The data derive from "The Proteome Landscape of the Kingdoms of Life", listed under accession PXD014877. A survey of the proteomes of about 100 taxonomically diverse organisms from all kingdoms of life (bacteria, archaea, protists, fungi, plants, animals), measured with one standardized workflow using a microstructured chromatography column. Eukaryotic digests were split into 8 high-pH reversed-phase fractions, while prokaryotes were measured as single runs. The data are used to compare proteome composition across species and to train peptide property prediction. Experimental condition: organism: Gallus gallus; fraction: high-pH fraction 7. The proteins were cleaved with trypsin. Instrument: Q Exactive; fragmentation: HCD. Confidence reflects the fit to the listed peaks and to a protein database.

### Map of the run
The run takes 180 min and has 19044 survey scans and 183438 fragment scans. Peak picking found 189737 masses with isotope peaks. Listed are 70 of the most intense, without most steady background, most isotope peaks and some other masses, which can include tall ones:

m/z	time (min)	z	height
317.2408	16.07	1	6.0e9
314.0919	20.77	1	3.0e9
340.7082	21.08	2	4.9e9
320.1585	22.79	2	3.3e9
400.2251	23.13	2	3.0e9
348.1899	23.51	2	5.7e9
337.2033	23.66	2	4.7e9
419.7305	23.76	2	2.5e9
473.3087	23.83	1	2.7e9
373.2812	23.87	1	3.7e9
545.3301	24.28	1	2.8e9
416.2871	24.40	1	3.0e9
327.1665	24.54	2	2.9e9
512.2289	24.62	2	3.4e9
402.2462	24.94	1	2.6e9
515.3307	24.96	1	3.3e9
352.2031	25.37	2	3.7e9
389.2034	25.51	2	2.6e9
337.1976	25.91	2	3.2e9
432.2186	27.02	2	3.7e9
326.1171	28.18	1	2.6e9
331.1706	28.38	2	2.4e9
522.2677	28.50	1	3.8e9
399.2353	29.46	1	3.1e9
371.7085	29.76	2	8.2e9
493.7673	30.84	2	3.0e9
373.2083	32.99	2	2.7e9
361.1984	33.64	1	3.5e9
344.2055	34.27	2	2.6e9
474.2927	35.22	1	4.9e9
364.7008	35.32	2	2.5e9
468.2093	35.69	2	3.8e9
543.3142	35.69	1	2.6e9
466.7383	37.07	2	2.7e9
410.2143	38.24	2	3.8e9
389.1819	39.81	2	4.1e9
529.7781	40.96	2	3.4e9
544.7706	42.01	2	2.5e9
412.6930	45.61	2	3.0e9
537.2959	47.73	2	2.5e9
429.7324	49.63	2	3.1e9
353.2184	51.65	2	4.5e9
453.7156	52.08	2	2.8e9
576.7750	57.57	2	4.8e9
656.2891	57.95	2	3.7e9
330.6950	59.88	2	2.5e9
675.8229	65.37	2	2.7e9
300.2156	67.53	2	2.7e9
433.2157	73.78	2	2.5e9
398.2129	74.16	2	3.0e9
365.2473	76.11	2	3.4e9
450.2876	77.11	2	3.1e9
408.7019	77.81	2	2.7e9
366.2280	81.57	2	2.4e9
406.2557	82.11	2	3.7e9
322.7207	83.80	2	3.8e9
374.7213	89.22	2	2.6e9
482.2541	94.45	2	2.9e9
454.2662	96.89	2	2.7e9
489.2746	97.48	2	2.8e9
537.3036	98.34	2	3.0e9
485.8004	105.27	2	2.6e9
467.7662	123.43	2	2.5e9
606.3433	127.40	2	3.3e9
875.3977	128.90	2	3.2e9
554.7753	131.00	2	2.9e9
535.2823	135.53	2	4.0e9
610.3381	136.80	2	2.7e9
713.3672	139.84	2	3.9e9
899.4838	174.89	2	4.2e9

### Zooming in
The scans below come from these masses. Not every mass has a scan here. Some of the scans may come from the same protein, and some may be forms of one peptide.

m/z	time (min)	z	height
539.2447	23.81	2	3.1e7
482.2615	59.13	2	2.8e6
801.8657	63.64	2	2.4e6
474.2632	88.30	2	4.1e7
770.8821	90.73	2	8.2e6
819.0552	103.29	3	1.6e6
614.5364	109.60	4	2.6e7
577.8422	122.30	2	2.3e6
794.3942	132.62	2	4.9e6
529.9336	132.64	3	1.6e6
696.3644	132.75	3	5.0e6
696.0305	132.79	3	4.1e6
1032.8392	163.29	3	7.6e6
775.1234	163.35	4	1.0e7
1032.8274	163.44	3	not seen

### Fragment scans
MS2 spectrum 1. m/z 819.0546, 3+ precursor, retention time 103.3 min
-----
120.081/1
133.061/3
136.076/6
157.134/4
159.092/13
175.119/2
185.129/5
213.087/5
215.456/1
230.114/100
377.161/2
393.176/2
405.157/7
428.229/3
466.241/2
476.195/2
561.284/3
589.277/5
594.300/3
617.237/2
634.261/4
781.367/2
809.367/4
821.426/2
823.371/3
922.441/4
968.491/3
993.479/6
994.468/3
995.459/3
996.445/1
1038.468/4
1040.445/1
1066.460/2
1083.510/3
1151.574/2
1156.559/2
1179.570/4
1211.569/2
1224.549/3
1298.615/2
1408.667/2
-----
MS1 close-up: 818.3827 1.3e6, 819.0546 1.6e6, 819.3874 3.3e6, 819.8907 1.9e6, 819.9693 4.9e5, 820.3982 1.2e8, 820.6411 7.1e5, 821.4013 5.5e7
Explained peaks: 175.119 (y1), 466.241 (y3), 594.300 (y4), 821.426 (y6), 968.491 (y7), 1083.510 (y8), 1211.569 (y9), 1298.615 (y10), 823.371 (b9), 922.441 (b10), 993.479 (b11), 120.081 (immonium F), 136.076 (immonium Y)
Match: EVGAHSNGAVAYSQDFNIQYQR with an M+1 precursor, high
Source protein: Ankyrin repeat domain 13A (ANKRD13A, A0A8V0ZT30)

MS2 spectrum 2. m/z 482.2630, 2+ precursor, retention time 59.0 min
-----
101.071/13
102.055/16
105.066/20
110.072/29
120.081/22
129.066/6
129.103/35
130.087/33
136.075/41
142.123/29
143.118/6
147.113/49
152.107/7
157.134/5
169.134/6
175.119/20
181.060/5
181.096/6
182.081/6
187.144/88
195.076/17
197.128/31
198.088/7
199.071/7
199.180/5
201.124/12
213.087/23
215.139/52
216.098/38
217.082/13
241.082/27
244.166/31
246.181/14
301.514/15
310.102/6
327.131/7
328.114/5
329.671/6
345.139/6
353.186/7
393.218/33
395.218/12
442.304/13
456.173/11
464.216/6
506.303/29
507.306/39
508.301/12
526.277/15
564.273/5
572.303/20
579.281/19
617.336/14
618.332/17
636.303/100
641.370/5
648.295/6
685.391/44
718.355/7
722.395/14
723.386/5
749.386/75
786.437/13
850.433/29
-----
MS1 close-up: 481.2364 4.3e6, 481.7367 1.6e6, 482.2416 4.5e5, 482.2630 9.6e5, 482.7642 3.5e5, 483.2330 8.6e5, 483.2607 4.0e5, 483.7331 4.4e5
Explained peaks: 147.113 (y1), 244.166 (y2), 579.281 (y5), 636.303 (y6), 749.386 (y7), 850.433 (y8), 215.139 (b2), 129.103 (y1-18), 130.087 (y1-17), 572.303 (y6-64), 685.391 (y7-64), 786.437 (y8-64), 197.128 (b2-18), 187.144 (a2)
Match: LTLGSM(ox)TPK, high
Source protein: Ankyrin repeat domain 13A (ANKRD13A, A0A8V0ZT30)

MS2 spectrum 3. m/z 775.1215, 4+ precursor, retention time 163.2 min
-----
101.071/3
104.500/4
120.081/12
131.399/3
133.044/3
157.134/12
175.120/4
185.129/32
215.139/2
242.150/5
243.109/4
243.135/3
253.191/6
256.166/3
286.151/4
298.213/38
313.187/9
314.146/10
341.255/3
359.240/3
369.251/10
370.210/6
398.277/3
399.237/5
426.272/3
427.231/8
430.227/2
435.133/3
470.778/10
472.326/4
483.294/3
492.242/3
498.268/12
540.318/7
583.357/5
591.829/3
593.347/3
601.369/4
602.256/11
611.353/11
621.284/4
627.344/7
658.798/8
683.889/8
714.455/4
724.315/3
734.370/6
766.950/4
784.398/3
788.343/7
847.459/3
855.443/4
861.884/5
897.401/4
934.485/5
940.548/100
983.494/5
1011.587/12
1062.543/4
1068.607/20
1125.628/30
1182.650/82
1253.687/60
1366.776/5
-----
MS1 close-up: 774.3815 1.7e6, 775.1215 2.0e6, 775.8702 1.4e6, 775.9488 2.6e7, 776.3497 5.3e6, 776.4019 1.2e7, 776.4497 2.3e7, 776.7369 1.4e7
Explained peaks: 492.242 (y5), 621.284 (y6), 734.370 (y7), 847.459 (y8), 934.485 (y9), 1062.543 (y10), 602.256 (b10^2), 658.798 (b11^2), 724.315 (b12^2), 788.343 (b13^2), 861.884 (b14^2), 897.401 (b15^2), 101.071 (immonium Q), 120.081 (immonium F)
Match: NIHVHDEDNEIMQFAIQQSLLESSGNK with an M+1 precursor, fairly high; else NIHVHDEDNEIMQFAIQ(deam)QSLLESSGNK, very low
Source protein: Ankyrin repeat domain 13A (ANKRD13A, A0A8V0ZT30)

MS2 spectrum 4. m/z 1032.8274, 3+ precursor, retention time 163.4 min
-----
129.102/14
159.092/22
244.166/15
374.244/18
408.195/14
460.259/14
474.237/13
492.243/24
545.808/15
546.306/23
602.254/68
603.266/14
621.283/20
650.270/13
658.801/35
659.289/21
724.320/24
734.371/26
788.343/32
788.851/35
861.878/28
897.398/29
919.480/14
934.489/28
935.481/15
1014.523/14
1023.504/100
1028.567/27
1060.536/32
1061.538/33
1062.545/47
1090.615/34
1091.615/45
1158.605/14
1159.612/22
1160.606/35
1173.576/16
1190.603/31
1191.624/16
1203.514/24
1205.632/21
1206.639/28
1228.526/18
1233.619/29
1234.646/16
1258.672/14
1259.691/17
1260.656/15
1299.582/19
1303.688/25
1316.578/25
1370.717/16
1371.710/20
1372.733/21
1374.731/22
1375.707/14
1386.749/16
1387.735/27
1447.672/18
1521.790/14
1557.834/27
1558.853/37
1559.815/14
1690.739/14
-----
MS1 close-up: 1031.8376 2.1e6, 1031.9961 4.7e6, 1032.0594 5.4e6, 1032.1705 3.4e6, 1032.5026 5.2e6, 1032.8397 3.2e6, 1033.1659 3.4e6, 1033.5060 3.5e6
Explained peaks: 492.243 (y5), 621.283 (y6), 734.371 (y7), 934.489 (y9), 1062.545 (y10), 1190.603 (y11), 1303.688 (y12), 1374.731 (y13), 1521.790 (y14), 1203.514 (b10), 602.254 (b10^2), 1316.578 (b11), 658.801 (b11^2), 724.320 (b12^2), 788.343 (b13^2), 861.878 (b14^2), 897.398 (b15^2), 129.102 (y1-18), 474.237 (y5-18), 603.266 (y6-18), 1173.576 (y11-17), 1060.536 (y19-17^2), 1299.582 (b11-17), 460.259 (QFAI internal), 788.851 (b13^2 iso1)
Match: NIHVHDEDNEIMQFAIQQSLLESSGNK, fairly high
Source protein: Ankyrin repeat domain 13A (ANKRD13A, A0A8V0ZT30)

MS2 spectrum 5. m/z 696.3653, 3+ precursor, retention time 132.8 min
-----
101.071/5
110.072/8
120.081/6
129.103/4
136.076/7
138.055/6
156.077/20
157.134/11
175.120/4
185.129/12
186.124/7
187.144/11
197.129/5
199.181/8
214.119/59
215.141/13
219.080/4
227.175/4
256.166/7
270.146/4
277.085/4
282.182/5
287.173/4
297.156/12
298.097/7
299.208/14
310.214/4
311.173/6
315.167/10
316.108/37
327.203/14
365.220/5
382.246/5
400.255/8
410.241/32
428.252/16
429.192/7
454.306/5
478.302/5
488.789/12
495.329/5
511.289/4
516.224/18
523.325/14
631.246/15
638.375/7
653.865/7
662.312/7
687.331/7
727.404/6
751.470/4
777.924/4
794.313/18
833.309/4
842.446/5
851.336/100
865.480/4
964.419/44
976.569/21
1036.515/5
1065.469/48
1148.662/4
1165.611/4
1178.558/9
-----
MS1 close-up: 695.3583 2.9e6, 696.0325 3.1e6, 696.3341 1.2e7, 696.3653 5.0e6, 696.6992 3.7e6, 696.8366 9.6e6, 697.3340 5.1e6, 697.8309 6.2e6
Explained peaks: 175.120 (y1), 638.375 (y5), 976.569 (y8), 488.789 (y8^2), 1148.662 (y10), 653.865 (y12^2), 727.404 (y13^2), 777.924 (y14^2), 842.446 (y15^2), 185.129 (b2), 256.166 (b3), 157.134 (a2), 101.071 (immonium Q), 110.072 (immonium H), 120.081 (immonium F)
Match: ALAM(ox)ETFSATAPQLHINVR with an M+1 precursor, high
Source protein: Aminopeptidase B (RNPEP, A0A8V1A0A4)

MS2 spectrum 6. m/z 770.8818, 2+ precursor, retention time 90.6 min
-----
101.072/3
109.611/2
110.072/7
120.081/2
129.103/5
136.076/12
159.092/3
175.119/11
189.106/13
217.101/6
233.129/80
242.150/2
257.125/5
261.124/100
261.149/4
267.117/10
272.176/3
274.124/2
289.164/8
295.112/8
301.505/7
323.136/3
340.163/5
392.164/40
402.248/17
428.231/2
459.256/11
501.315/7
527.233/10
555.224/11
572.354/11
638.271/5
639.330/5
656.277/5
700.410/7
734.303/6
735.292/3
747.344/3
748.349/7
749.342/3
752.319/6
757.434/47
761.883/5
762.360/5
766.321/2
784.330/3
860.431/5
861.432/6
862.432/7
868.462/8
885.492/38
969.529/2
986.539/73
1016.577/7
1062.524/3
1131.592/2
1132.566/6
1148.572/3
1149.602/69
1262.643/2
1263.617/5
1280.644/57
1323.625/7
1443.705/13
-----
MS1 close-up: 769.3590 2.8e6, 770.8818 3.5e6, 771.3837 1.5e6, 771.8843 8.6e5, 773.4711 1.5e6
Explained peaks: 175.119 (y1), 289.164 (y2), 402.248 (y3), 501.315 (y4), 572.354 (y5), 700.410 (y6), 757.434 (y7), 885.492 (y8), 986.539 (y9), 1149.602 (y10), 1280.644 (y11), 1443.705 (y12), 261.124 (b2), 392.164 (b3), 555.224 (b4), 656.277 (b5), 784.330 (b6), 868.462 (y8-17), 1131.592 (y10-18), 1132.566 (y10-17), 1262.643 (y11-18), 1263.617 (y11-17), 638.271 (b5-18), 766.321 (b6-18), 233.129 (a2), 527.233 (a4), 761.883 (precursor-18^2), 257.125 (GQA internal), 267.117 (YM-28 internal), 295.112 (YM internal), 101.072 (immonium Q), 136.076 (immonium Y)
Match: PYMYTQGQAVLNR, high
Source protein: Aminopeptidase B (RNPEP, A0A8V1A0A4)

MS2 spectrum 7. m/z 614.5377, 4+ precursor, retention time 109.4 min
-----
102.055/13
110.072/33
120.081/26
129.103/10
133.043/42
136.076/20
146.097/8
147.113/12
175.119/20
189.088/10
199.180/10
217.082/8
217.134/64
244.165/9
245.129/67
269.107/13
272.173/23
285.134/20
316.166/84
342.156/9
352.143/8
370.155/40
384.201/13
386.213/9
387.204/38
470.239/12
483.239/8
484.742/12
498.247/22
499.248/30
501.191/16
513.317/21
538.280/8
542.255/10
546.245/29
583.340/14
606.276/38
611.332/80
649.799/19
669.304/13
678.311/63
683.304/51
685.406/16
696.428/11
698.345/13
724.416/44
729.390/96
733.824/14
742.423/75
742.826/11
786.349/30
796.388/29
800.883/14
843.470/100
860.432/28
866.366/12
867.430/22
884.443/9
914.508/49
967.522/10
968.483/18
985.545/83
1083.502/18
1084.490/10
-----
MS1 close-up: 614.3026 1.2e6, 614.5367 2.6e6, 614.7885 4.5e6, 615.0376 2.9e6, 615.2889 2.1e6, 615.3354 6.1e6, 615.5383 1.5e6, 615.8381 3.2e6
Explained peaks: 968.483 (y7), 484.742 (y7^2), 1083.502 (y8), 542.255 (y8^2), 649.799 (y10^2), 102.055 (a1), 110.072 (immonium H), 120.081 (immonium F), 136.076 (immonium Y)
Match: EVGAHSN(deam)GAVAYSQDFNIQYQR, low
Source protein: Ankyrin repeat domain 13A (ANKRD13A, A0A8V0ZT30), if the peptide is right

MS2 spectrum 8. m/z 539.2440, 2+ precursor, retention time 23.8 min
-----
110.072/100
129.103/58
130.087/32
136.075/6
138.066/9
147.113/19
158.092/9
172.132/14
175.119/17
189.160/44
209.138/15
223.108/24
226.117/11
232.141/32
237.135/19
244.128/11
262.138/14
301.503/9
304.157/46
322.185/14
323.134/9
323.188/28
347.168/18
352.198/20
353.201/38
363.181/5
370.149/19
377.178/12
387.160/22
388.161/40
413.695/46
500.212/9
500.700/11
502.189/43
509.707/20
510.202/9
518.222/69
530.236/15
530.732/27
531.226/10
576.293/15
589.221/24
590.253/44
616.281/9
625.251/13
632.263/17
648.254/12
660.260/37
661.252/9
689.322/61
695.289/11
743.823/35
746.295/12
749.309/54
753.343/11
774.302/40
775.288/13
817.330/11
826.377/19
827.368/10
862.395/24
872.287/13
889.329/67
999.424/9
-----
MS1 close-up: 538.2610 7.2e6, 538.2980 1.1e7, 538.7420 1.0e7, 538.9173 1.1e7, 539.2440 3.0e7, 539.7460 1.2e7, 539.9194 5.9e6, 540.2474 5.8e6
Explained peaks: 175.119 (y1), 232.141 (y2), 347.168 (y3), 590.253 (y5), 689.322 (y6), 826.377 (y7), 413.695 (y7^2), 388.161 (b3), 158.092 (y1-17), 370.149 (b3-18), 223.108 (a2), 110.072 (immonium H), 136.075 (immonium Y)
Match: SYHVQDDGR with an M+1 precursor, high
Source protein: Ankyrin repeat domain 13A (ANKRD13A, A0A8V0ZT30)

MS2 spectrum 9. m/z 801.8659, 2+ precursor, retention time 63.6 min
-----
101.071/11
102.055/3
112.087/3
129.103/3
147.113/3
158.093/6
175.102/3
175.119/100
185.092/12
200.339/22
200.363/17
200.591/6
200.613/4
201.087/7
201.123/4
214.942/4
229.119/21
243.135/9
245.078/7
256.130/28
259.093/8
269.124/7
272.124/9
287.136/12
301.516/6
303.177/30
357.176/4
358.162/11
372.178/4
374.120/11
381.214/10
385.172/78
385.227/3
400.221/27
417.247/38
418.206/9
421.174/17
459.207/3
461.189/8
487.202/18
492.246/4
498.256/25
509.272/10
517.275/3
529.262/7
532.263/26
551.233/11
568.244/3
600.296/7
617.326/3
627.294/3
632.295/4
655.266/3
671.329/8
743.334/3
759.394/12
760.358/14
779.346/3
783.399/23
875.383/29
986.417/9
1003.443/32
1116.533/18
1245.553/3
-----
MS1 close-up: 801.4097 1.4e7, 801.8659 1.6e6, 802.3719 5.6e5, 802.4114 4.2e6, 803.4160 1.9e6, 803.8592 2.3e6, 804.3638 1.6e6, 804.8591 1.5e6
Explained peaks: 175.119 (y1), 303.177 (y2), 418.206 (y3), 517.275 (y4), 632.295 (y5), 760.358 (y6), 875.383 (y7), 1003.443 (y8), 1116.533 (y9), 1245.553 (y10), 229.119 (b2), 358.162 (b3), 487.202 (b4), 600.296 (b5), 158.093 (y1-17), 743.334 (y6-17), 986.417 (y8-17), 201.123 (a2), 459.207 (a4), 357.176 (LQD internal), 372.178 (EEL internal), 374.120 (DEE internal), 101.071 (immonium Q), 102.055 (immonium E), 112.087 (immonium R-17)
Match: LDEELQDQDVDQR, high
Source protein: Ankyrin repeat domain 13A (ANKRD13A, A0A8V0ZT30)

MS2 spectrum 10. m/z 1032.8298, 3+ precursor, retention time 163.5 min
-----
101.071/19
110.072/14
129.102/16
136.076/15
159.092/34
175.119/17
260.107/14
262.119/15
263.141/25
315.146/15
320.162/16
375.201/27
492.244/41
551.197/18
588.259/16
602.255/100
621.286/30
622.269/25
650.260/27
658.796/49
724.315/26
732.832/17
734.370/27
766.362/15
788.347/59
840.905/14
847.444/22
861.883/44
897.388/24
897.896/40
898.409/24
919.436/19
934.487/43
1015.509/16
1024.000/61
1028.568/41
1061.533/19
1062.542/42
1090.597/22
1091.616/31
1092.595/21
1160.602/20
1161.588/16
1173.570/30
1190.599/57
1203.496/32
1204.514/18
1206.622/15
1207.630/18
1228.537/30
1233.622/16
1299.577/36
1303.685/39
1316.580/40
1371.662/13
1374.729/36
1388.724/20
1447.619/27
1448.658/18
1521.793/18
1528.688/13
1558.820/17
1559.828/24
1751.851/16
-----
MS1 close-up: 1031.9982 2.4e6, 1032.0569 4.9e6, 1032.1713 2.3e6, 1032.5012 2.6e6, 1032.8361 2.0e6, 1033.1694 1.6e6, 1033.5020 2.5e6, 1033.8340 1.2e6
The same precursor as scan 4 and at about the same time. Shared peaks include scan 4's y6, y7, y9, y10, y11, y12, y13 and y14.
Explained peaks: 492.244 (y5), 621.286 (y6), 734.370 (y7), 847.444 (y8), 934.487 (y9), 1062.542 (y10), 1190.599 (y11), 1303.685 (y12), 1374.729 (y13), 1521.793 (y14), 1203.496 (b10), 602.255 (b10^2), 1316.580 (b11), 658.796 (b11^2), 1447.619 (b12), 724.315 (b12^2), 788.347 (b13^2), 861.883 (b14^2), 897.388 (b15^2), 129.102 (y1-18), 1173.570 (y11-17), 1299.577 (b11-17), 260.107 (MQ internal), 101.071 (immonium Q), 110.072 (immonium H), 897.896 (b15^2 iso1)
Match: NIHVHDEDNEIMQFAIQQSLLESSGNK, high
Source protein: Ankyrin repeat domain 13A (ANKRD13A, A0A8V0ZT30)

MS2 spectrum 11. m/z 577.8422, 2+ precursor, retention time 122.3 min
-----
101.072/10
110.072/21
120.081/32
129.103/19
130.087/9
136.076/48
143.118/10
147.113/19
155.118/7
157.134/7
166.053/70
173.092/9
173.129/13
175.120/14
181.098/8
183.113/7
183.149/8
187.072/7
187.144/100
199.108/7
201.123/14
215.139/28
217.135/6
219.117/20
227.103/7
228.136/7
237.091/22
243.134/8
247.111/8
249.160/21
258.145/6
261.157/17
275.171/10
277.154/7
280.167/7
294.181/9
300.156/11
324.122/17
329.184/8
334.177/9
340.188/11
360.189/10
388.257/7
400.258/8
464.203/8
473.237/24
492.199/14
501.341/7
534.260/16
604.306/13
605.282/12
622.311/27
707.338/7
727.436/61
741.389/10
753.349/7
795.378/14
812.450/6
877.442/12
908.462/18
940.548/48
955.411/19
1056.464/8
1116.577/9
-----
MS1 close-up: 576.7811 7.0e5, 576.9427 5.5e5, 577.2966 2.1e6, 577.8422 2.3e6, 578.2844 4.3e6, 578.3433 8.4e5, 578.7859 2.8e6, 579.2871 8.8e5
Explained peaks: 147.113 (y1), 275.171 (y2), 388.257 (y3), 501.341 (y4), 727.436 (y6), 940.548 (y9), 215.139 (b2), 329.184 (b4), 129.103 (y1-18), 130.087 (y1-17), 258.145 (y2-17), 187.144 (a2), 228.136 (LGG internal), 340.188 (PEL internal), 101.072 (immonium Q)
Match: TLGGVPELLQK, high
Source protein: Ankyrin repeat domain 13A (ANKRD13A, A0A8V0ZT30)

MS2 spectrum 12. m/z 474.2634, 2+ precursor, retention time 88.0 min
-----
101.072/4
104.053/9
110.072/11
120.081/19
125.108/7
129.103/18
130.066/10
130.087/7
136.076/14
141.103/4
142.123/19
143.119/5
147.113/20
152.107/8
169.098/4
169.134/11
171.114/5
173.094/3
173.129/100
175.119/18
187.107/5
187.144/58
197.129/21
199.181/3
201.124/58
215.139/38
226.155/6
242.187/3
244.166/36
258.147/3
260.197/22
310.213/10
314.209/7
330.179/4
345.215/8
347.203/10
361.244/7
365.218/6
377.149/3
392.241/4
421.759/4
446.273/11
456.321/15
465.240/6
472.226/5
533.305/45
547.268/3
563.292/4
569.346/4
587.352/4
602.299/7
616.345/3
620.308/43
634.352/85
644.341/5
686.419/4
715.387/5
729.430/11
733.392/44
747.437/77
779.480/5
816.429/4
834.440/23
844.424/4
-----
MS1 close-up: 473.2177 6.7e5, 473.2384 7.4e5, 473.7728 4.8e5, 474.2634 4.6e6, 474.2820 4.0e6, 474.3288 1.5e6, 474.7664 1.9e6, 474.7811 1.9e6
Compared with scan 2, the neutral mass is about 16.00 Da lighter. Recurring here: that scan's b2, y1 and y2. Moved by the same mass: that scan's y5 to 563.292, y6 to 620.308, y7 to 733.392, y8 to 834.440.
Explained peaks: 147.113 (y1), 244.166 (y2), 345.215 (y3), 563.292 (y5), 620.308 (y6), 733.392 (y7), 834.440 (y8), 215.139 (b2), 129.103 (y1-18), 130.087 (y1-17), 226.155 (y2-18), 602.299 (y6-18), 715.387 (y7-18), 816.429 (y8-18), 197.129 (b2-18), 310.213 (b3-18), 187.144 (a2), 258.147 (LGS internal), 377.149 (GSMT internal), 104.053 (immonium M)
Match: LTLGSMTPK, high
Source protein: Ankyrin repeat domain 13A (ANKRD13A, A0A8V0ZT30)

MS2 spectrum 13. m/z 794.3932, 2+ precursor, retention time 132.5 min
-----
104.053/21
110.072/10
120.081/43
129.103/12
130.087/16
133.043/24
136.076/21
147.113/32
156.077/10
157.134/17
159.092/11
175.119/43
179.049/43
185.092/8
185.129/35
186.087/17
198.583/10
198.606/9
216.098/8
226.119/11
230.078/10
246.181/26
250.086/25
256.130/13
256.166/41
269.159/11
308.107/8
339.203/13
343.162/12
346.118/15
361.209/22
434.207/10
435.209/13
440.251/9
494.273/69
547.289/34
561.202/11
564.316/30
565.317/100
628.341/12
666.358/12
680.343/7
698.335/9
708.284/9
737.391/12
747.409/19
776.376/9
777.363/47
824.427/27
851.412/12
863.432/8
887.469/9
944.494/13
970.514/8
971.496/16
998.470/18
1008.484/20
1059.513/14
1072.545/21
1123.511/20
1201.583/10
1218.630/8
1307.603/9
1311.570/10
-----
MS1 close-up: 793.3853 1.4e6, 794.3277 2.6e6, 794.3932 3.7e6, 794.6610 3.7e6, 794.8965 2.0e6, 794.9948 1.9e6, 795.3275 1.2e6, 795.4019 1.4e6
Explained peaks: 156.077 (y1), 269.159 (y2), 494.273 (y4), 565.317 (y5), 666.358 (y6), 737.391 (y7), 824.427 (y8), 971.496 (y9), 1072.545 (y10), 1201.583 (y11), 185.129 (b2), 256.166 (b3), 157.134 (a2), 339.203 (PQL internal), 104.053 (immonium M), 110.072 (immonium H), 120.081 (immonium F)
Match: ALAMETFSATAPQLH, high
Source protein: Aminopeptidase B (RNPEP, A0A8V1A0A4)

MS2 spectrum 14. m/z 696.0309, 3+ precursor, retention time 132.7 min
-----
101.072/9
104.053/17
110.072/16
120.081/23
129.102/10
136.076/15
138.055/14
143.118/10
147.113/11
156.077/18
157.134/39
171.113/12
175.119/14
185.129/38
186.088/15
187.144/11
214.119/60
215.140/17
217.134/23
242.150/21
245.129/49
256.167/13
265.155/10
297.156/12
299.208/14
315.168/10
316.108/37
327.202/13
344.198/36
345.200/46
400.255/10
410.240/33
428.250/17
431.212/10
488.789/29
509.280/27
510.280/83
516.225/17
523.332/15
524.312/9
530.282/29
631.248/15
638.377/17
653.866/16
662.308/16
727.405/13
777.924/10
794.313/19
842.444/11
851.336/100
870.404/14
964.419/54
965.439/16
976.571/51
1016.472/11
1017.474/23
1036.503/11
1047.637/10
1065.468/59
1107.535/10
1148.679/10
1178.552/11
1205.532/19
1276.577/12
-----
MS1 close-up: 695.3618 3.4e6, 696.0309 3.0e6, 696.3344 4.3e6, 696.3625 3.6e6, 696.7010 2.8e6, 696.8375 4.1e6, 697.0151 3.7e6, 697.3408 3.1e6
Explained peaks: 175.119 (y1), 638.377 (y5), 976.571 (y8), 488.789 (y8^2), 524.312 (y9^2), 653.866 (y12^2), 727.405 (y13^2), 777.924 (y14^2), 842.444 (y15^2), 185.129 (b2), 256.167 (b3), 157.134 (a2), 297.156 (APQ internal), 327.202 (INV internal), 410.240 (APQL internal), 101.072 (immonium Q), 104.053 (immonium M), 110.072 (immonium H), 120.081 (immonium F)
Match: ALAM(ox)ETFSATAPQLHINVR, high
Source protein: Aminopeptidase B (RNPEP, A0A8V1A0A4)

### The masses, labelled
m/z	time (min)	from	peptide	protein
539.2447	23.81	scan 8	SYHVQDDGR with an M+1 precursor	ANKRD13A
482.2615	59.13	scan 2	LTLGSM(ox)TPK	ANKRD13A
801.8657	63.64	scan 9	LDEELQDQDVDQR	ANKRD13A
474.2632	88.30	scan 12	LTLGSMTPK	ANKRD13A
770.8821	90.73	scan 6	PYMYTQGQAVLNR	RNPEP
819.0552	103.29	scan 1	EVGAHSNGAVAYSQDFNIQYQR with an M+1 precursor	ANKRD13A
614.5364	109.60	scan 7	EVGAHSN(deam)GAVAYSQDFNIQYQR (uncertain)	ANKRD13A, if the peptide is right
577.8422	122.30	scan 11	TLGGVPELLQK	ANKRD13A
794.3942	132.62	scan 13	ALAMETFSATAPQLH	RNPEP
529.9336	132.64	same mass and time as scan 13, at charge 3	ALAMETFSATAPQLH	RNPEP
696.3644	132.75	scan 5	ALAM(ox)ETFSATAPQLHINVR with an M+1 precursor	RNPEP
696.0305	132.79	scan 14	ALAM(ox)ETFSATAPQLHINVR	RNPEP
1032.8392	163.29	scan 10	NIHVHDEDNEIMQFAIQQSLLESSGNK	ANKRD13A
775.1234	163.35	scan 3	NIHVHDEDNEIMQFAIQQSLLESSGNK with an M+1 precursor	ANKRD13A
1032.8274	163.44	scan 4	NIHVHDEDNEIMQFAIQQSLLESSGNK	ANKRD13A

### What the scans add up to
- Scans 1, 2, 3, 4, 8, 9, 10, 11 and 12: 6 peptides of Ankyrin repeat domain 13A (ANKRD13A, A0A8V0ZT30). These scans cover residues 30-42, 110-120, 218-226 and 472-529 of its 594 residues. Scan 7 may belong here too.
- Scans 5, 6, 13 and 14: 3 peptides of Aminopeptidase B (RNPEP, A0A8V1A0A4). These scans cover residues 149-161 and 605-623 of its 636 residues.